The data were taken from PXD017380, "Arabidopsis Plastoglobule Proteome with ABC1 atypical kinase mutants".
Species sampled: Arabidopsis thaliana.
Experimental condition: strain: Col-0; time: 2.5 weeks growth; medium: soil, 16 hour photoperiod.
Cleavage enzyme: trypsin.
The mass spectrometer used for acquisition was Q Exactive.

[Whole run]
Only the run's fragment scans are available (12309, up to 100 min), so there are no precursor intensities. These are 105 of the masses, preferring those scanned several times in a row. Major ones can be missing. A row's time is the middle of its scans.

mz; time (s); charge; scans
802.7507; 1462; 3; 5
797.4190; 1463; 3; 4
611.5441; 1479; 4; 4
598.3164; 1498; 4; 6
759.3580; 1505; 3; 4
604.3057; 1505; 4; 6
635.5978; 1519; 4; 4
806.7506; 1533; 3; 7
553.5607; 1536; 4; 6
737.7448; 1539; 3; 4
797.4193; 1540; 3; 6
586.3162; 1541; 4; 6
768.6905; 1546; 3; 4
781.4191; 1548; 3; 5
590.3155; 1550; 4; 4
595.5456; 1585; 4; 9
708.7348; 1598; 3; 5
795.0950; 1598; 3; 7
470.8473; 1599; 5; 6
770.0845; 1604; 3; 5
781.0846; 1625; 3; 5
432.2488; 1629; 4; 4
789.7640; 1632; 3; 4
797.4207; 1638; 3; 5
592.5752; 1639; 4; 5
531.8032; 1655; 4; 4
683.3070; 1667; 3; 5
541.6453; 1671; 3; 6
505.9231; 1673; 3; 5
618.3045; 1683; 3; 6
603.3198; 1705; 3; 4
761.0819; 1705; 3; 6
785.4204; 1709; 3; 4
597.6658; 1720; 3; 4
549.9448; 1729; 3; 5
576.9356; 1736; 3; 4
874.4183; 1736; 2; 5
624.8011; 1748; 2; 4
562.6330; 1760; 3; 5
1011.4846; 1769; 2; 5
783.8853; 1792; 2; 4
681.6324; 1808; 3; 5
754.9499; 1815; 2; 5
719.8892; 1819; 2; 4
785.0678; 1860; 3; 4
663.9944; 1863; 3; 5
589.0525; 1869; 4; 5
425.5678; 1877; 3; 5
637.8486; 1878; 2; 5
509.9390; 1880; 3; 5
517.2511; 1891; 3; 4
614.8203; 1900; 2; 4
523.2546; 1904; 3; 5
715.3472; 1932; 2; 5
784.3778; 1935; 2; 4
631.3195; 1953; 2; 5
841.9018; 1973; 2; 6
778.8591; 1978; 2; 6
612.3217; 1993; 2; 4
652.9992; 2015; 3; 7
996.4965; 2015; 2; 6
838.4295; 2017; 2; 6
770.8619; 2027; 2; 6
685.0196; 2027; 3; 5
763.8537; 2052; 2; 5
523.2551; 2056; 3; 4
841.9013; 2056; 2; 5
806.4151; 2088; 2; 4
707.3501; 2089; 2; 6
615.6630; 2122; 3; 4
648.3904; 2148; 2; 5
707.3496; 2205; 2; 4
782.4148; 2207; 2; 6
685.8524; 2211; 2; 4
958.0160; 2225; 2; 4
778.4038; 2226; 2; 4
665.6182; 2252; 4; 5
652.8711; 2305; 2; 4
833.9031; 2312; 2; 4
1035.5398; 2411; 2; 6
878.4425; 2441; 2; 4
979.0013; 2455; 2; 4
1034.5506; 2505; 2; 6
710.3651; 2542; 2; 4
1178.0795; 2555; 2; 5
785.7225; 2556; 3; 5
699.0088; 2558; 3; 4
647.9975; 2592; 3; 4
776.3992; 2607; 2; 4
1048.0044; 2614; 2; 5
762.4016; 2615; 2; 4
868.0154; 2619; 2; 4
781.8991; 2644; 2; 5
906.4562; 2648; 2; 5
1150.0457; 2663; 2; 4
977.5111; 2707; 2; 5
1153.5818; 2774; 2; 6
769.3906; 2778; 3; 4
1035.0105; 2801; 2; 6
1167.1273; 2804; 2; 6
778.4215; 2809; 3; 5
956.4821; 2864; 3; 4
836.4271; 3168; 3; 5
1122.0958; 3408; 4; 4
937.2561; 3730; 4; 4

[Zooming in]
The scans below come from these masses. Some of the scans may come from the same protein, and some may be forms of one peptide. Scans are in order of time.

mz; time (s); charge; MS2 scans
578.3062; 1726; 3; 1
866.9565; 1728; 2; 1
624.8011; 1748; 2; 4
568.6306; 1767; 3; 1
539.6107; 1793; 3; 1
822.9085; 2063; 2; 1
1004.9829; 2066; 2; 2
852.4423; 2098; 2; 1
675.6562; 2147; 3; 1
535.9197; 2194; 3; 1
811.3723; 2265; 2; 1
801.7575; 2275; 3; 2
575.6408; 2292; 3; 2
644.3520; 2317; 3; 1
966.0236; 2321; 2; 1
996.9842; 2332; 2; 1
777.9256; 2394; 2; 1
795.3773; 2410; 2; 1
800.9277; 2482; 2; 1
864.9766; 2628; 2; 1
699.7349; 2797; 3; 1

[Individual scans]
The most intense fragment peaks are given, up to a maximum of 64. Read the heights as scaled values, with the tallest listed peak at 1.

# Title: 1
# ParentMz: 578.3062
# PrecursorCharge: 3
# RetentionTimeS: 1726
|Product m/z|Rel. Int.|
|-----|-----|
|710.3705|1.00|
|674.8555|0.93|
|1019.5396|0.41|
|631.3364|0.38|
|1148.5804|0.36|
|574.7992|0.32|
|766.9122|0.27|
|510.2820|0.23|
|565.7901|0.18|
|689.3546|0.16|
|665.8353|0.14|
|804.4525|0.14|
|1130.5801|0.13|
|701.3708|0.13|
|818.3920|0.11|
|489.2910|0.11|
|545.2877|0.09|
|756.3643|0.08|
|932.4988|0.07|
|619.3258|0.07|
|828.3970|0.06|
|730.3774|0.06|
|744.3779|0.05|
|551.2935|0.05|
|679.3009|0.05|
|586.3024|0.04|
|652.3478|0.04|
Explained peaks: 619.3258 -> y5; 804.4525 -> y6 +K[+57.0215]; 932.4988 -> y7 +Q; 1019.5396 -> y8 +S; 510.2820 -> y8²⁺; 1148.5804 -> y9 +E; 574.7992 -> y9²⁺; 631.3364 -> y10²⁺ +L; 674.8555 -> y11²⁺ +S; 710.3705 -> y12²⁺ +A; 766.9122 -> y13²⁺ +L; 1130.5801 -> y9-H2O; 565.7901 -> y9-H2O²⁺; 665.8353 -> y11-H2O²⁺; 701.3708 -> y12-H2O²⁺
Leading candidate: EALASLESQK[+57.0215]EETIK, moderate

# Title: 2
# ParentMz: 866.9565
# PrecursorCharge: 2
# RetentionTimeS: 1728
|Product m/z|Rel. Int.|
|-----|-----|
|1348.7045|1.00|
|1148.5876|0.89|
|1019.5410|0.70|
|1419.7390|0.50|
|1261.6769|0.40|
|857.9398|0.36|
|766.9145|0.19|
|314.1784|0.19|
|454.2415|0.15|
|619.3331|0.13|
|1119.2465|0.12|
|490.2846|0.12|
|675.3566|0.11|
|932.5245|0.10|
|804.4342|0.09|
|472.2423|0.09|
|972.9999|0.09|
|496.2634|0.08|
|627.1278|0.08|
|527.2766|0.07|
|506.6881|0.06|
Explained peaks: 490.2846 -> y4; 619.3331 -> y5 +E; 1019.5410 -> y8 +SQK[+57.0215]; 1148.5876 -> y9 +E; 1261.6769 -> y10 +L; 1348.7045 -> y11 +S; 1419.7390 -> y12 +A; 766.9145 -> y13²⁺ +L; 472.2423 -> b5
Leading candidate: EALASLESQK[+57.0215]EETIK, moderate

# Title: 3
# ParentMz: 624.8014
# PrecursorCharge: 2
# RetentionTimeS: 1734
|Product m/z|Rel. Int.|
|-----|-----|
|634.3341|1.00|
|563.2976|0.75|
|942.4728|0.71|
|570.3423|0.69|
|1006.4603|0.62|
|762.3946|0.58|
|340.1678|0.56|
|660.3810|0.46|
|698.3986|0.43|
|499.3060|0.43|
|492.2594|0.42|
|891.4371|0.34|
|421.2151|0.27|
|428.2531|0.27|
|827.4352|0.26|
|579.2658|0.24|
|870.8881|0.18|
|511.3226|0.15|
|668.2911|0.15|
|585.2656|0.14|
Explained peaks: 492.2594 -> y4; 563.2976 -> y5 +A; 634.3341 -> y6 +A; 762.3946 -> y7 +Q; 891.4371 -> y8 +E; 1006.4603 -> y9 +D; 698.3986 -> y7-CH4SO; 827.4352 -> y8-CH4SO; 668.2911 -> b6-H2O
Leading candidate: ELDEQAAAVM[+15.9949]R, very strong

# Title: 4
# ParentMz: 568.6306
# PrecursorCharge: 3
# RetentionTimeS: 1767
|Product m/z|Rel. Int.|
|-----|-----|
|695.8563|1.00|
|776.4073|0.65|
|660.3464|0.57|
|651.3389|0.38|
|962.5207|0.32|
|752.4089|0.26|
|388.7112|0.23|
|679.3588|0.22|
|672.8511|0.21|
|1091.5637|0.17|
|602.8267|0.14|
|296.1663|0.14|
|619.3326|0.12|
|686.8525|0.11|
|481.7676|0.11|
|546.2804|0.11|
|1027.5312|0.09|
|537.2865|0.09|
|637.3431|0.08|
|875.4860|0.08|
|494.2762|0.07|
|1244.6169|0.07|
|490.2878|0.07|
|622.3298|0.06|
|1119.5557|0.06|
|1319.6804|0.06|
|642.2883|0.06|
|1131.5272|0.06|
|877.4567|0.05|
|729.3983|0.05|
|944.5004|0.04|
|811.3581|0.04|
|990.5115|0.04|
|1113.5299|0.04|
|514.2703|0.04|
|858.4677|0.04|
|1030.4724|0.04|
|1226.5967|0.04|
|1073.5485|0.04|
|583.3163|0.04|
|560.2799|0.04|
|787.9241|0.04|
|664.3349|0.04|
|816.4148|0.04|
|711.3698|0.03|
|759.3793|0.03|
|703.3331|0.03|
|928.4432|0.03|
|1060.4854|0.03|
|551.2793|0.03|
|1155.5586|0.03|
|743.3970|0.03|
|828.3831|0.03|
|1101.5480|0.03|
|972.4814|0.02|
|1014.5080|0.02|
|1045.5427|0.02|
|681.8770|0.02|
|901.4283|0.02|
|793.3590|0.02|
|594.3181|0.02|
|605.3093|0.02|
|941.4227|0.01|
Explained peaks: 490.2878 -> y4; 619.3326 -> y5 +E; 875.4860 -> y7 +QK; 962.5207 -> y8 +S; 481.7676 -> y8²⁺; 1091.5637 -> y9 +E; 546.2804 -> y9²⁺; 602.8267 -> y10²⁺ +L; 1319.6804 -> y11 +S[+27.9949]; 660.3464 -> y11²⁺; 695.8563 -> y12²⁺ +A; 752.4089 -> y13²⁺ +L; 787.9241 -> y14²⁺ +A; 858.4677 -> y7-NH3; 944.5004 -> y8-H2O; 1073.5485 -> y9-H2O; 537.2865 -> y9-H2O²⁺; 594.3181 -> y10-NH3²⁺; 651.3389 -> y11-H2O²⁺; 686.8525 -> y12-H2O²⁺; 743.3970 -> y13-H2O²⁺; 296.1663 -> b3-H2O
Leading candidate: EALAS[+27.9949]LESQKEETIK, strong

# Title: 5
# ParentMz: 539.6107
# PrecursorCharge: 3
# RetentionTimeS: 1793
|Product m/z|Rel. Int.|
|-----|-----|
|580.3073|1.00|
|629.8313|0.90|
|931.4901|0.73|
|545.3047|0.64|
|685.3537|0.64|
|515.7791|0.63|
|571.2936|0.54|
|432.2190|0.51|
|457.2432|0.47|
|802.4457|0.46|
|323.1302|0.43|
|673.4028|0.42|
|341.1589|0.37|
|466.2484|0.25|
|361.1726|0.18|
Explained peaks: 432.2190 -> y4; 545.3047 -> y5 +L; 673.4028 -> y6 +K; 802.4457 -> y7 +E; 931.4901 -> y8 +E; 466.2484 -> y8²⁺; 515.7791 -> y9²⁺ +V; 580.3073 -> y10²⁺ +E; 629.8313 -> y11²⁺ +V; 457.2432 -> y8-H2O²⁺; 571.2936 -> y10-H2O²⁺; 685.3537 -> y12-NH3²⁺
Leading candidate: ETQVEVEEKLAEGR, very strong

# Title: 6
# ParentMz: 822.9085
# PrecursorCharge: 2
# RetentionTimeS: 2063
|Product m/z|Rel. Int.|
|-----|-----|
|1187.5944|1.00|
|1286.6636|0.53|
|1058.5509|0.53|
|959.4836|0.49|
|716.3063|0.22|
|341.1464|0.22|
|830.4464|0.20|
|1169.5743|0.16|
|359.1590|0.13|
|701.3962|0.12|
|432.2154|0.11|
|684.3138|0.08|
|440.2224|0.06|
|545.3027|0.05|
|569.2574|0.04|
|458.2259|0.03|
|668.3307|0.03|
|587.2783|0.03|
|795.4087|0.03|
Relative to scan 5, the neutral mass is about 27.99 Da heavier. The peaks in common include scan 5's y5. Shifted by that mass: scan 5's y6 to 701.3962, y7 to 830.4464, y8 to 959.4836.
Explained peaks: 545.3027 -> y5; 701.3962 -> y6 +K[+27.9949]; 830.4464 -> y7 +E; 959.4836 -> y8 +E; 1058.5509 -> y9 +V; 1187.5944 -> y10 +E; 1286.6636 -> y11 +V; 359.1590 -> b3 +ETQ; 458.2259 -> b4 +V; 1169.5743 -> y10-H2O; 341.1464 -> b3-H2O; 569.2574 -> b5-H2O; 668.3307 -> b6-H2O
Leading candidate: ETQVEVEEK[+27.9949]LAEGR, strong

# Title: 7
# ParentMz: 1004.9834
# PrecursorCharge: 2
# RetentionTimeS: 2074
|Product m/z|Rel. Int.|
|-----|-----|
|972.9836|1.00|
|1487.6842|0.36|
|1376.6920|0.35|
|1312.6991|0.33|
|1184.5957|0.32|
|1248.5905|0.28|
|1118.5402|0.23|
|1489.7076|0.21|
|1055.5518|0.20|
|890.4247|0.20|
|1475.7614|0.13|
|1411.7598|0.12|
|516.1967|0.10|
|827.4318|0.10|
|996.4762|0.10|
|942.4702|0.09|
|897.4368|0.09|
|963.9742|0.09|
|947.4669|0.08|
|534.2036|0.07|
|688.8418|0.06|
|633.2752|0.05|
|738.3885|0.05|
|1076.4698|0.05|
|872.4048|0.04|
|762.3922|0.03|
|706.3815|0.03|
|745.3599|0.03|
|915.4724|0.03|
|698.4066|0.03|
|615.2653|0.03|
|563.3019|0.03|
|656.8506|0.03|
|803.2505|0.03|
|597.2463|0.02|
Explained peaks: 563.3019 -> y5; 762.3922 -> y7 +QA; 1248.5905 -> y11; 1376.6920 -> y12 +K; 688.8418 -> y12²⁺; 1475.7614 -> y13 +V; 738.3885 -> y13²⁺; 947.4669 -> y17²⁺; 534.2036 -> b5; 633.2752 -> b6 +V; 890.4247 -> b8 +KE; 1118.5402 -> b10 +LD; 745.3599 -> y7-NH3; 942.4702 -> y9-CH4SO; 1055.5518 -> y10-CH4SO; 1184.5957 -> y11-CH4SO; 1312.6991 -> y12-CH4SO; 656.8506 -> y12-CH4SO²⁺; 1411.7598 -> y13-CH4SO; 706.3815 -> y13-CH4SO²⁺; 915.4724 -> y17-CH4SO²⁺; 516.1967 -> b5-H2O; 615.2653 -> b6-H2O; 872.4048 -> b8-H2O; 972.9836 -> parent-CH4SO²⁺; 996.4762 -> parent-NH3²⁺
Leading candidate: DTSTEVKELDEQAAAVM[+15.9949]R, strong

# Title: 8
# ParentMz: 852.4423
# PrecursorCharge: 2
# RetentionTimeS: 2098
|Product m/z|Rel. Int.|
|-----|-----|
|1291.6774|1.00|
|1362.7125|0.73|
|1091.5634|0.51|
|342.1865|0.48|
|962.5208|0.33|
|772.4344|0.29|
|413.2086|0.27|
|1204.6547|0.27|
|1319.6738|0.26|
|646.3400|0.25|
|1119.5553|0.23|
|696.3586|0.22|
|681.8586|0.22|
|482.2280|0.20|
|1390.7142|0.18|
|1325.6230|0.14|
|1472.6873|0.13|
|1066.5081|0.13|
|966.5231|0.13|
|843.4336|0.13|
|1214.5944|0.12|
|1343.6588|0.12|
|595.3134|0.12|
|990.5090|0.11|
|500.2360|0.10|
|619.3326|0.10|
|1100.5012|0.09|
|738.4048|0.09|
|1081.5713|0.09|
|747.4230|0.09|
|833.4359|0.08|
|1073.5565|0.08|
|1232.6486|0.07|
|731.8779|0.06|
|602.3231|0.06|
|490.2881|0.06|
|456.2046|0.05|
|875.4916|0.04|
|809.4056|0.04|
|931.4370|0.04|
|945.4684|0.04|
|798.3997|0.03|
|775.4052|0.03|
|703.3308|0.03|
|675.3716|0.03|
The same neutral mass as scan 4, in a different charge state, but 6 min later. A modification may sit on another residue here, which would move the fragments between the two sites. Shared peaks include scan 4's y4, y5, y7, y8 and y9.
Explained peaks: 490.2881 -> y4; 619.3326 -> y5 +E; 747.4230 -> y6 +K; 875.4916 -> y7 +Q; 962.5208 -> y8 +S; 1091.5634 -> y9 +E; 1204.6547 -> y10 +L; 1291.6774 -> y11 +S; 646.3400 -> y11²⁺; 1362.7125 -> y12 +A; 681.8586 -> y12²⁺; 738.4048 -> y13²⁺ +L; 413.2086 -> b4; 500.2360 -> b5 +S; 1214.5944 -> b11; 1343.6588 -> b12 +E; 1073.5565 -> y9-H2O; 482.2280 -> b5-H2O; 595.3134 -> b6-H2O; 1325.6230 -> b12-H2O; 843.4336 -> parent-H2O²⁺
Leading candidate: [+27.9949]-EALASLESQKEETIK, strong

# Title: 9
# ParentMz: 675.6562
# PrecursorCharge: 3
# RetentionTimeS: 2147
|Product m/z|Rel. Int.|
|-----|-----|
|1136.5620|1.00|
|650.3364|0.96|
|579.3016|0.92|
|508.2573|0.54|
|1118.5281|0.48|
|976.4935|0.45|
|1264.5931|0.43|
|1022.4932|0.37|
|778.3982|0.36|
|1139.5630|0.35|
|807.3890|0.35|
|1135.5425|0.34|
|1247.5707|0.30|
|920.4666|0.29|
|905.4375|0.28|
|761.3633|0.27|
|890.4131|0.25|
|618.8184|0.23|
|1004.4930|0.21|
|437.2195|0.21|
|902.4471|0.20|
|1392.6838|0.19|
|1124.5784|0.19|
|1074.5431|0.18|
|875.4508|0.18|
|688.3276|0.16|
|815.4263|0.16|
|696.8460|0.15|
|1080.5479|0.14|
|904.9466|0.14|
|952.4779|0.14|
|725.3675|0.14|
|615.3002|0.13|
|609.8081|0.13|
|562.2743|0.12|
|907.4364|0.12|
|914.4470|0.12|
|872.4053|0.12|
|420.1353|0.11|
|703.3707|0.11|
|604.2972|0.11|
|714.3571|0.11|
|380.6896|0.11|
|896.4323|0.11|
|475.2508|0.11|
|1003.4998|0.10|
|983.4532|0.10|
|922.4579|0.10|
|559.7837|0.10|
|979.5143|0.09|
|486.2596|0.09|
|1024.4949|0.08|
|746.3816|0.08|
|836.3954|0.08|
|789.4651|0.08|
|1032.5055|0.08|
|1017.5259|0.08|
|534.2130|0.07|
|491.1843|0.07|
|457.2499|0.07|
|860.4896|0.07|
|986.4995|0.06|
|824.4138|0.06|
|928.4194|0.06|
Against scan 7, this peptide measures about 15.99 Da heavier. The peaks in common include that scan's b5, b8 and b10. Shifted by that mass, divided by the ion's charge: scan 7's y5 to 579.3016, y7 to 778.3982, y11 to 1264.5931, y12 to 1392.6838, y12²⁺ to 696.8460.
Explained peaks: 437.2195 -> y3 +VM[+31.9898]R; 508.2573 -> y4 +A; 579.3016 -> y5 +A; 650.3364 -> y6 +A; 778.3982 -> y7 +Q; 907.4364 -> y8 +E; 1135.5425 -> y10 +LD; 1264.5931 -> y11 +E; 1392.6838 -> y12 +K; 696.8460 -> y12²⁺; 746.3816 -> y13²⁺ +V; 904.9466 -> y16²⁺ +STE; 534.2130 -> b5; 761.3633 -> b7 +VK; 890.4131 -> b8 +E; 1003.4998 -> b9 +L; 1118.5281 -> b10 +D; 1247.5707 -> b11 +E; 688.3276 -> b12²⁺ +Q; 562.2743 -> y5-NH3; 896.4323 -> y16-NH3²⁺; 872.4053 -> b8-H2O; 486.2596 -> int(EVKE)
Leading candidate: DTSTEVKELDEQAAAVM[+31.9898]R, strong

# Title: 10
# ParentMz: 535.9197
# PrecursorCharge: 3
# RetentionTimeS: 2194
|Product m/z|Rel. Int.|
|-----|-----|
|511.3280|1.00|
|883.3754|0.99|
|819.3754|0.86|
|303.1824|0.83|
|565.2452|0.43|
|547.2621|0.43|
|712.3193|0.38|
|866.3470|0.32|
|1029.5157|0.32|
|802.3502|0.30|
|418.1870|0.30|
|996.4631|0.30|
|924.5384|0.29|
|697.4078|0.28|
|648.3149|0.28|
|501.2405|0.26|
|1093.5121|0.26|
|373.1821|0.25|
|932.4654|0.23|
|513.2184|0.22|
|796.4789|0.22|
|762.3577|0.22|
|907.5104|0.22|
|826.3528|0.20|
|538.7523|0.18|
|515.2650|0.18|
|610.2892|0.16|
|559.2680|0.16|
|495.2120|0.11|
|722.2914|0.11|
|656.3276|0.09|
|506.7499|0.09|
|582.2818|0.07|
Explained peaks: 303.1824 -> y2 +QR; 565.2452 -> y4 +M[+15.9949]D; 712.3193 -> y5 +F; 826.3528 -> y6 +N; 883.3754 -> y7 +G; 996.4631 -> y8 +L; 1093.5121 -> y9 +P; 547.2621 -> y9²⁺; 610.2892 -> b5; 648.3149 -> y5-CH4SO; 762.3577 -> y6-CH4SO; 819.3754 -> y7-CH4SO; 866.3470 -> y7-NH3; 932.4654 -> y8-CH4SO; 1029.5157 -> y9-CH4SO; 515.2650 -> y9-CH4SO²⁺; 538.7523 -> y9-NH3²⁺
Leading candidate: VYYSPLGNFM[+15.9949]DQR, very strong

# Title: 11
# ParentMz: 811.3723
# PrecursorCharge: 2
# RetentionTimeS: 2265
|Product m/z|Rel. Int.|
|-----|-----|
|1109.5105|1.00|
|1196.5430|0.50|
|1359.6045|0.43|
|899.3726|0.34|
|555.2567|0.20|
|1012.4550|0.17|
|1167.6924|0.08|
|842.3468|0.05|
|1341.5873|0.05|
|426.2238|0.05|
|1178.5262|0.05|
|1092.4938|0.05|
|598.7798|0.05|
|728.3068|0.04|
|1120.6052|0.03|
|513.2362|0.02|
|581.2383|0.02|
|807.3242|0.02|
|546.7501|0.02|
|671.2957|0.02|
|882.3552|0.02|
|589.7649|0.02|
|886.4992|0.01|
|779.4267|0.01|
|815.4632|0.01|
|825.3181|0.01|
Against scan 10, this peptide measures about 15.99 Da heavier. Moved by the same mass: scan 10's y4 to 581.2383, y5 to 728.3068, y6 to 842.3468, y7 to 899.3726, y8 to 1012.4550.
Explained peaks: 581.2383 -> y4; 728.3068 -> y5 +F; 842.3468 -> y6 +N; 899.3726 -> y7 +G; 1012.4550 -> y8 +L; 1109.5105 -> y9 +P; 555.2567 -> y9²⁺; 1196.5430 -> y10 +S; 598.7798 -> y10²⁺; 1359.6045 -> y11 +Y; 513.2362 -> b4; 825.3181 -> y6-NH3; 1092.4938 -> y9-NH3; 546.7501 -> y9-NH3²⁺; 1178.5262 -> y10-H2O; 589.7649 -> y10-H2O²⁺; 1341.5873 -> y11-H2O; 671.2957 -> y11-H2O²⁺
Leading candidate: VYYSPLGNFM[+31.9898]DQR, strong

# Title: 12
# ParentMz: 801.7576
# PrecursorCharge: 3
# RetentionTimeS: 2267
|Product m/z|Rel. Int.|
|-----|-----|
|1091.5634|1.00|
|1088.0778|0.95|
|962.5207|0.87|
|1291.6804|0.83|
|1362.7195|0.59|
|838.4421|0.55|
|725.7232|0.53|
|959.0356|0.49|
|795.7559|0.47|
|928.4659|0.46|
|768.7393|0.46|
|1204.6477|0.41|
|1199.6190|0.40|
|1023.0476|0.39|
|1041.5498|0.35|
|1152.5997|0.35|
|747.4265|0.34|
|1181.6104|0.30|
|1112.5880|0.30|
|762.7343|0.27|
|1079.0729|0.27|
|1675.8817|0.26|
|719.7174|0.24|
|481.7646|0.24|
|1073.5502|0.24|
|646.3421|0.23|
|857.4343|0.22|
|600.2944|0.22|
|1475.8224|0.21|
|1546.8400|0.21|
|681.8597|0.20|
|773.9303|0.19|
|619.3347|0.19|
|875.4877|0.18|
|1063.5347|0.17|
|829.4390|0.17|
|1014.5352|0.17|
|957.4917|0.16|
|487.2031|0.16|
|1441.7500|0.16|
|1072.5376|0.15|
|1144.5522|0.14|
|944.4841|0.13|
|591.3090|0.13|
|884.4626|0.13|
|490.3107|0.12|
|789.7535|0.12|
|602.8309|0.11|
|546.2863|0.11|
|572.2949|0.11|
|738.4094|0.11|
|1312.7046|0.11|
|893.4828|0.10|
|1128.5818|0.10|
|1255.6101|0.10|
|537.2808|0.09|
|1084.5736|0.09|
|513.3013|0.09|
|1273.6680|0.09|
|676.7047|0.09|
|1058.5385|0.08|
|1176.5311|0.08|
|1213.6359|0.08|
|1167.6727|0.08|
Relative to scan 8, this peptide measures about 699.38 Da heavier. Recurring here: scan 8's y8, y9, y10, y11, y11²⁺, y12, y12²⁺ and y13²⁺. Shifted by that mass: scan 8's b4 to 1112.5880 (b10 here), b5 to 1199.6190 (b11 here).
Explained peaks: 619.3347 -> y5; 747.4265 -> y6 +K; 875.4877 -> y7 +Q; 962.5207 -> y8 +S; 481.7646 -> y8²⁺; 1091.5634 -> y9 +E; 546.2863 -> y9²⁺; 1204.6477 -> y10 +L; 602.8309 -> y10²⁺; 1291.6804 -> y11 +S; 646.3421 -> y11²⁺; 1362.7195 -> y12 +A; 681.8597 -> y12²⁺; 738.4094 -> y13²⁺ +L; 1546.8400 -> y14 +A; 773.9303 -> y14²⁺; 1675.8817 -> y15 +E; 838.4421 -> y15²⁺; 959.0356 -> y17²⁺ +LK; 1088.0778 -> y19²⁺ +EE; 725.7232 -> y19³⁺; 1152.5997 -> y20²⁺ +E; 768.7393 -> y20³⁺; 487.2031 -> b4; 600.2944 -> b5 +L; 857.4343 -> b7 +KE; 928.4659 -> b8 +A; 1041.5498 -> b9 +L; 1112.5880 -> b10 +A; 1199.6190 -> b11 +S; 1312.7046 -> b12 +L; 1441.7500 -> b13 +E; 957.4917 -> b17²⁺; 1072.5376 -> b19²⁺ +ET; 1073.5502 -> y9-H2O; 537.2808 -> y9-H2O²⁺; 1273.6680 -> y11-H2O; 829.4390 -> y15-H2O²⁺; 893.4828 -> y16-H2O²⁺; 1079.0729 -> y19-H2O²⁺; 1181.6104 -> b11-H2O; 591.3090 -> b11-H2O²⁺; 884.4626 -> b16-NH3²⁺; 1063.5347 -> b19-H2O²⁺; 572.2949 -> a5; 795.7559 -> parent-H2O³⁺
Leading candidate: VEEELKEALASLESQKEETIK, very strong

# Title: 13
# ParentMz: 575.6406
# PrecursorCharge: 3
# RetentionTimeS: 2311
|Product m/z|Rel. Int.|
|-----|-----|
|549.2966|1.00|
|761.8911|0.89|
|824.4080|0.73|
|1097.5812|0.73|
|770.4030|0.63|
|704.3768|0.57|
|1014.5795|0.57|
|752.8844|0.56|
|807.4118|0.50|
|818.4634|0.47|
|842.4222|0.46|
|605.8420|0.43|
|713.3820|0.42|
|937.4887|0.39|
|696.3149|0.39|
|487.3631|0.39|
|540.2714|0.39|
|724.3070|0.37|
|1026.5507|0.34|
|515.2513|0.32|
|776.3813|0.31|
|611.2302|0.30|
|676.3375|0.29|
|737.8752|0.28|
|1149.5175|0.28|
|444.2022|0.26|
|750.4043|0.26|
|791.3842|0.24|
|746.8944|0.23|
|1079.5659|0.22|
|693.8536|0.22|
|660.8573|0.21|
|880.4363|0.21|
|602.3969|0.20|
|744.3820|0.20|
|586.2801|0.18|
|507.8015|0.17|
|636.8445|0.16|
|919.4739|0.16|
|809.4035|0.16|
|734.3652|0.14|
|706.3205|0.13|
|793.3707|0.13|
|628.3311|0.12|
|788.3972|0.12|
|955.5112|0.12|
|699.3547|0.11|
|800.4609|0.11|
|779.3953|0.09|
Explained peaks: 487.3631 -> y4; 602.3969 -> y5 +D; 842.4222 -> y7 +SE[+23.9581]; 955.5112 -> y8 +L; 1026.5507 -> y9 +A; 1097.5812 -> y10 +A; 549.2966 -> y10²⁺; 605.8420 -> y11²⁺ +I; 713.3820 -> y13²⁺ +SQ; 515.2513 -> b5; 628.3311 -> b6 +I; 770.4030 -> b8 +AA; 824.4080 -> y7-H2O; 937.4887 -> y8-H2O; 1079.5659 -> y10-H2O; 660.8573 -> y12-H2O²⁺; 704.3768 -> y13-H2O²⁺; 761.8911 -> y14-H2O²⁺
Leading candidate: ALDSQIAALSEDIVKK plus an aluminium ion in place of three protons (+23.958 Da), site not determined, strong

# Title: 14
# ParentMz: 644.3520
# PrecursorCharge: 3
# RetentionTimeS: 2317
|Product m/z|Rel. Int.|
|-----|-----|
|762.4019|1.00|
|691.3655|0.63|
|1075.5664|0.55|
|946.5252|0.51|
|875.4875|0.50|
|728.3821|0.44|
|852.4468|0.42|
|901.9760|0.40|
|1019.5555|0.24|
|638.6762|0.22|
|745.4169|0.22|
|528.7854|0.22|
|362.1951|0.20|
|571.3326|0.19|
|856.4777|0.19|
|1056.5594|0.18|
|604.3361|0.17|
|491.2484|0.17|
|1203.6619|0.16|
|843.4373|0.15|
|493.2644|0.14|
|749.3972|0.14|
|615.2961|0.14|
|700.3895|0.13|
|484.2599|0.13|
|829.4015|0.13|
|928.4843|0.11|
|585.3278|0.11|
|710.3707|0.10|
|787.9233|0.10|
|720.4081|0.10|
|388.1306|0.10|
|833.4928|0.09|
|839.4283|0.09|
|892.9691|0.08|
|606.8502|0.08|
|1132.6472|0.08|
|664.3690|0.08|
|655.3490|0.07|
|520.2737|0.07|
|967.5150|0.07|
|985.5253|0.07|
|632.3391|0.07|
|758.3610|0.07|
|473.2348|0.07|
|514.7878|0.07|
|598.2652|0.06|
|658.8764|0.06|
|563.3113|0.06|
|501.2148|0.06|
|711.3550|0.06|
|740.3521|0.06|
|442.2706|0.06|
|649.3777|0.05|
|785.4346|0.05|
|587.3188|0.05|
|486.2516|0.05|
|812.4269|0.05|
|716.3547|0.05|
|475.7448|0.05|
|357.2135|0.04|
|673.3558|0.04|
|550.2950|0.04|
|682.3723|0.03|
Explained peaks: 491.2484 -> y4; 604.3361 -> y5 +L; 691.3655 -> y6 +S; 762.4019 -> y7 +A; 875.4875 -> y8 +L; 946.5252 -> y9 +A; 1075.5664 -> y10 +E; 1203.6619 -> y11 +K; 658.8764 -> y12²⁺ +L; 787.9233 -> y14²⁺ +EE; 852.4468 -> y15²⁺ +E; 901.9760 -> y16²⁺ +V; 357.2135 -> b3 +KVE; 486.2516 -> b4 +E; 615.2961 -> b5 +E; 728.3821 -> b6 +L; 856.4777 -> b7 +K; 985.5253 -> b8 +E; 493.2644 -> b8²⁺; 1056.5594 -> b9 +A; 528.7854 -> b9²⁺; 585.3278 -> b10²⁺ +L; 664.3690 -> b12²⁺ +AS; 785.4346 -> b14²⁺ +LE; 892.9691 -> b16²⁺ +SQ; 473.2348 -> y4-H2O; 673.3558 -> y6-H2O; 843.4373 -> y15-H2O²⁺; 598.2652 -> b5-NH3; 710.3707 -> b6-H2O; 711.3550 -> b6-NH3; 967.5150 -> b8-H2O; 484.2599 -> b8-H2O²⁺; 520.2737 -> b9-NH3²⁺; 655.3490 -> b12-H2O²⁺; 700.3895 -> a6; 638.6762 -> parent-NH3³⁺; 442.2706 -> int(LKEA)
Leading candidate: KVEEELKEALASLESQK, very strong

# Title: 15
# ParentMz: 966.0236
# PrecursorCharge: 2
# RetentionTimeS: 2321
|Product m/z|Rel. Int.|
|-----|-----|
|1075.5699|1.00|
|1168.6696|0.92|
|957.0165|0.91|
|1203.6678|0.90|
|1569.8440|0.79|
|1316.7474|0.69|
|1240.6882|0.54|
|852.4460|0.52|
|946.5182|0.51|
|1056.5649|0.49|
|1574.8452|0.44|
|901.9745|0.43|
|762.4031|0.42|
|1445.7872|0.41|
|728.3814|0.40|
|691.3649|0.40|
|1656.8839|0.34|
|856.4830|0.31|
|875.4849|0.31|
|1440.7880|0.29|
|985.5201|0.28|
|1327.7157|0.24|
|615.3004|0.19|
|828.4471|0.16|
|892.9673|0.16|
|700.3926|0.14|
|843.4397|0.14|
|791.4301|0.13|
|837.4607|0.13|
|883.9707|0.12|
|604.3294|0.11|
The same neutral mass as scan 14, at another charge and at about the same time. The peaks in common include scan 14's y6, y7, y8, y9, y10, y11, y15²⁺ and y16²⁺.
Explained peaks: 604.3294 -> y5; 691.3649 -> y6 +S; 762.4031 -> y7 +A; 875.4849 -> y8 +L; 946.5182 -> y9 +A; 1075.5699 -> y10 +E; 1203.6678 -> y11 +K; 1316.7474 -> y12 +L; 1445.7872 -> y13 +E; 1574.8452 -> y14 +E; 852.4460 -> y15²⁺ +E; 901.9745 -> y16²⁺ +V; 615.3004 -> b5; 728.3814 -> b6 +L; 856.4830 -> b7 +K; 985.5201 -> b8 +E; 1056.5649 -> b9 +A; 1240.6882 -> b11 +LA; 1327.7157 -> b12 +S; 1440.7880 -> b13 +L; 1569.8440 -> b14 +E; 1656.8839 -> b15 +S; 892.9673 -> b16²⁺ +Q; 843.4397 -> y15-H2O²⁺; 883.9707 -> b16-H2O²⁺; 700.3926 -> a6; 957.0165 -> parent-H2O²⁺
Leading candidate: KVEEELKEALASLESQK, very strong

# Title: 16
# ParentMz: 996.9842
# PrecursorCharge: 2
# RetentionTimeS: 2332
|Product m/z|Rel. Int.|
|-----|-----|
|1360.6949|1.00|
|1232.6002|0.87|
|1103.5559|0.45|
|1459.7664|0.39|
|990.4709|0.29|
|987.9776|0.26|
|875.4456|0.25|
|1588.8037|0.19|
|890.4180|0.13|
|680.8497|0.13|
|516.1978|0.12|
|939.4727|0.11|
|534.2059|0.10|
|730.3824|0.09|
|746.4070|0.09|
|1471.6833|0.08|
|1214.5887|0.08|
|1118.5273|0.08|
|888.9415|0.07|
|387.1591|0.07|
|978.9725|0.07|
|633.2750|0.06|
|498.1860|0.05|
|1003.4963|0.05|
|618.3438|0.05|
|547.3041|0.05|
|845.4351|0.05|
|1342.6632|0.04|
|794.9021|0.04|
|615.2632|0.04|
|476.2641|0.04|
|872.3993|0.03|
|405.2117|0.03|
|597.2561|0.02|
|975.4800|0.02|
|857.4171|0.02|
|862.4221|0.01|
Against scan 7, this peptide measures about 16.00 Da lighter. Recurring here: that scan's b5, b6, b8 and b10. Moved by the same mass, divided by the ion's charge: that scan's y5 to 547.3041, y7 to 746.4070, y11 to 1232.6002, y12 to 1360.6949, y12²⁺ to 680.8497.
Explained peaks: 476.2641 -> y4; 547.3041 -> y5 +A; 618.3438 -> y6 +A; 746.4070 -> y7 +Q; 875.4456 -> y8 +E; 990.4709 -> y9 +D; 1103.5559 -> y10 +L; 1232.6002 -> y11 +E; 1360.6949 -> y12 +K; 680.8497 -> y12²⁺; 1459.7664 -> y13 +V; 730.3824 -> y13²⁺; 1588.8037 -> y14 +E; 794.9021 -> y14²⁺; 845.4351 -> y15²⁺ +T; 888.9415 -> y16²⁺ +S; 939.4727 -> y17²⁺ +T; 534.2059 -> b5; 633.2750 -> b6 +V; 890.4180 -> b8 +KE; 1003.4963 -> b9 +L; 1118.5273 -> b10 +D; 1214.5887 -> y11-H2O; 516.1978 -> b5-H2O; 615.2632 -> b6-H2O; 872.3993 -> b8-H2O; 862.4221 -> a8; 987.9776 -> parent-H2O²⁺
Leading candidate: DTSTEVKELDEQAAAVMR, very strong

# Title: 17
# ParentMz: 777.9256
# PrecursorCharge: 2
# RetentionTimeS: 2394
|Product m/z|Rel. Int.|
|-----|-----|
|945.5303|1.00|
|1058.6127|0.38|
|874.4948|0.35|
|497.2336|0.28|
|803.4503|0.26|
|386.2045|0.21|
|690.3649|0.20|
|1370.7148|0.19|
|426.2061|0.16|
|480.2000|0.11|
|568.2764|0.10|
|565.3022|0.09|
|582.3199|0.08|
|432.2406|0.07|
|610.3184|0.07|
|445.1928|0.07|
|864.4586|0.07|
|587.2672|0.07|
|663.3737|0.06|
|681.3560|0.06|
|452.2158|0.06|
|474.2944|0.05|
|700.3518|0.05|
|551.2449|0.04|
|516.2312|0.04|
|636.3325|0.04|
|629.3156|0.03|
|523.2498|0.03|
Explained peaks: 474.2944 -> y4; 690.3649 -> y6 +SE; 803.4503 -> y7 +L; 874.4948 -> y8 +A; 945.5303 -> y9 +A; 1058.6127 -> y10 +I; 1370.7148 -> y13 +D[-18.0106]SQ; 497.2336 -> b5; 610.3184 -> b6 +I; 681.3560 -> b7 +A; 480.2000 -> b5-NH3; 582.3199 -> a6; 445.1928 -> int(LSED)
Leading candidate: ALD[-18.0106]SQIAALSEDIVK, moderate / ALDS[-18.0106]QIAALSEDIVK, very weak

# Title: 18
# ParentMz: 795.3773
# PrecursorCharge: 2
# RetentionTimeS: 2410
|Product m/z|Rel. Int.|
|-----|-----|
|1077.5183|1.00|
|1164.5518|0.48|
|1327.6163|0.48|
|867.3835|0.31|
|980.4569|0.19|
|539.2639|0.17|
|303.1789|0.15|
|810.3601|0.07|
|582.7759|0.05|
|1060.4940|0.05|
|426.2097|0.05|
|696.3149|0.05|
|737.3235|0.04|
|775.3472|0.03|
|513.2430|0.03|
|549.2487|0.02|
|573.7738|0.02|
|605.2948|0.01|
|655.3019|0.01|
Against scan 10, this peptide measures about 16.00 Da lighter. Recurring here: that scan's y2. Moved by the same mass: scan 10's y4 to 549.2487, y5 to 696.3149, y6 to 810.3601, y7 to 867.3835, y8 to 980.4569.
Explained peaks: 303.1789 -> y2 +QR; 549.2487 -> y4 +MD; 696.3149 -> y5 +F; 810.3601 -> y6 +N; 867.3835 -> y7 +G; 980.4569 -> y8 +L; 1077.5183 -> y9 +P; 539.2639 -> y9²⁺; 1164.5518 -> y10 +S; 582.7759 -> y10²⁺; 1327.6163 -> y11 +Y; 426.2097 -> b3 +VYY; 513.2430 -> b4 +S; 1060.4940 -> y9-NH3; 573.7738 -> y10-H2O²⁺; 655.3019 -> y11-H2O²⁺; 737.3235 -> y12-NH3²⁺
Leading candidate: VYYSPLGNFMDQR, very strong

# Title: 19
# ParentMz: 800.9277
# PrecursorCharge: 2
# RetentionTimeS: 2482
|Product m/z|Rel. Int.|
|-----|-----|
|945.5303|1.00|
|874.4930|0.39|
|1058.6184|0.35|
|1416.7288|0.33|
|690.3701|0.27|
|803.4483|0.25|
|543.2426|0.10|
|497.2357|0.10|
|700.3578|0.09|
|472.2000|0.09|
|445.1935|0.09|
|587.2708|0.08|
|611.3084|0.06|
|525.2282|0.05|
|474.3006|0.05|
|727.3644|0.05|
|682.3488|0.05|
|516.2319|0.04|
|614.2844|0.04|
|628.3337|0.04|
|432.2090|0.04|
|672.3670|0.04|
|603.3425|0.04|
Explained peaks: 474.3006 -> y4; 603.3425 -> y5 +E; 690.3701 -> y6 +S; 803.4483 -> y7 +L; 874.4930 -> y8 +A; 945.5303 -> y9 +A; 1058.6184 -> y10 +I; 1416.7288 -> y13 +DS[+27.9949]Q; 543.2426 -> b5; 727.3644 -> b7 +IA; 672.3670 -> y6-H2O; 700.3578 -> y13-NH3²⁺; 525.2282 -> b5-H2O; 445.1935 -> int(LSED)
Leading candidate: ALDS[+27.9949]QIAALSEDIVK, moderate

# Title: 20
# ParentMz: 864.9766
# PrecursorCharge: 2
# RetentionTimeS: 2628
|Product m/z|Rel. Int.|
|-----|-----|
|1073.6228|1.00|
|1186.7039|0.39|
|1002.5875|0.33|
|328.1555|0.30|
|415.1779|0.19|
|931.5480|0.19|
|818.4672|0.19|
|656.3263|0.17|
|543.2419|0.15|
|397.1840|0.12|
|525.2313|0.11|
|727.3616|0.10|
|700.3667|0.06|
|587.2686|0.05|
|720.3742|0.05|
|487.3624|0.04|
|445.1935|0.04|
Explained peaks: 487.3624 -> y4; 818.4672 -> y7 +SED; 931.5480 -> y8 +L; 1002.5875 -> y9 +A; 1073.6228 -> y10 +A; 1186.7039 -> y11 +I; 328.1555 -> b3 +[+27.9949]-ALD; 415.1779 -> b4 +S; 543.2419 -> b5 +Q; 656.3263 -> b6 +I; 727.3616 -> b7 +A; 525.2313 -> b5-H2O; 445.1935 -> int(LSED)
Leading candidate: [+27.9949]-ALDSQIAALSEDIVKK, strong

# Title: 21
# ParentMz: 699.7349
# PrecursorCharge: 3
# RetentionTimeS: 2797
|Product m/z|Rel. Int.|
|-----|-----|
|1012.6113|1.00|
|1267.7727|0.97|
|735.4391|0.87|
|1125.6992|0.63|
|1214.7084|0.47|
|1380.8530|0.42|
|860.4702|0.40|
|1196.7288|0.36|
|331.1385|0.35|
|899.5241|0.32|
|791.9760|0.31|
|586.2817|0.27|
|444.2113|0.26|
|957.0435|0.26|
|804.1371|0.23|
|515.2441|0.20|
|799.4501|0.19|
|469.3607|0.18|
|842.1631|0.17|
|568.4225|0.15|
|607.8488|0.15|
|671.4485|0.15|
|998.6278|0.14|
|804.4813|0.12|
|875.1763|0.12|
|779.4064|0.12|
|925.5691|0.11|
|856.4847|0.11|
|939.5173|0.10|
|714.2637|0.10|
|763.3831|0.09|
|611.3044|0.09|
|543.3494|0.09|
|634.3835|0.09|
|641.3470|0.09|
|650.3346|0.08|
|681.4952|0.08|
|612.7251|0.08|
Relative to scan 13, the neutral mass is about 372.28 Da heavier. The peaks in common include scan 13's b5. Moved by the same mass, divided by the ion's charge: scan 13's y7 to 1214.7084 (y11 here), y10²⁺ to 735.4391 (y14²⁺ here), y11²⁺ to 791.9760 (y15²⁺ here), y13²⁺ to 899.5241 (y17²⁺ here).
Explained peaks: 543.3494 -> y5; 671.4485 -> y6 +K; 998.6278 -> y9 +DIV; 1214.7084 -> y11 +SE; 607.8488 -> y11²⁺; 735.4391 -> y14²⁺ +AAL; 791.9760 -> y15²⁺ +I; 899.5241 -> y17²⁺ +SQ; 957.0435 -> y18²⁺ +D; 515.2441 -> b5; 611.3044 -> b6-NH3; 939.5173 -> b18-NH3²⁺; 444.2113 -> int(LDSQ)
Leading candidate: ALDSQIAALSEDIVKKVLPS, strong

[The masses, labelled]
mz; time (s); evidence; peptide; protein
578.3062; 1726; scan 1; EALASLESQK[+57.0215]EETIK (uncertain); PDE334, if the peptide is right
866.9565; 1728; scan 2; EALASLESQK[+57.0215]EETIK (uncertain); PDE334, if the peptide is right
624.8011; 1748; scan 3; ELDEQAAAVM[+15.9949]R; PDE334
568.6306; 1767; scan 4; EALAS[+27.9949]LESQKEETIK; PDE334
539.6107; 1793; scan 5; ETQVEVEEKLAEGR; PDE334
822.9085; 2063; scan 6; ETQVEVEEK[+27.9949]LAEGR; PDE334
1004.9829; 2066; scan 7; DTSTEVKELDEQAAAVM[+15.9949]R; PDE334
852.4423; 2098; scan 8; [+27.9949]-EALASLESQKEETIK; PDE334
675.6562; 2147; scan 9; DTSTEVKELDEQAAAVM[+31.9898]R; PDE334
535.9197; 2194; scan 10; VYYSPLGNFM[+15.9949]DQR; PDE334
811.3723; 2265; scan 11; VYYSPLGNFM[+31.9898]DQR; PDE334
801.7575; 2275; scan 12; VEEELKEALASLESQKEETIK; PDE334
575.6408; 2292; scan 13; ALDSQIAALSEDIVKK with an aluminium ion in place of three protons (+23.958 Da); the site is not settled; PDE334
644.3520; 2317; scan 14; KVEEELKEALASLESQK; PDE334
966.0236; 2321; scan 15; KVEEELKEALASLESQK; PDE334
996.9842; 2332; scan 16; DTSTEVKELDEQAAAVMR; PDE334
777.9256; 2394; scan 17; ALD[-18.0106]SQIAALSEDIVK (site uncertain); PDE334
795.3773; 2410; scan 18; VYYSPLGNFMDQR; PDE334
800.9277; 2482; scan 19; ALDS[+27.9949]QIAALSEDIVK (uncertain); PDE334, if the peptide is right
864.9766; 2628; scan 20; [+27.9949]-ALDSQIAALSEDIVKK; PDE334
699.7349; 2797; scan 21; ALDSQIAALSEDIVKKVLPS; PDE334

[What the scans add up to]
- Scans 3, 4, 5, 6, 7, 8, 9, 10, 11, 12, 13, 14, 15, 16, 17, 18, 20 and 21: 10 peptides of AT4g32260/F10M6_100 (PDE334, Q42139). These scans cover residues 105-117, 130-147, 163-176 and 178-219 of its 219 residues. Scans 1, 2 and 19 may belong here too.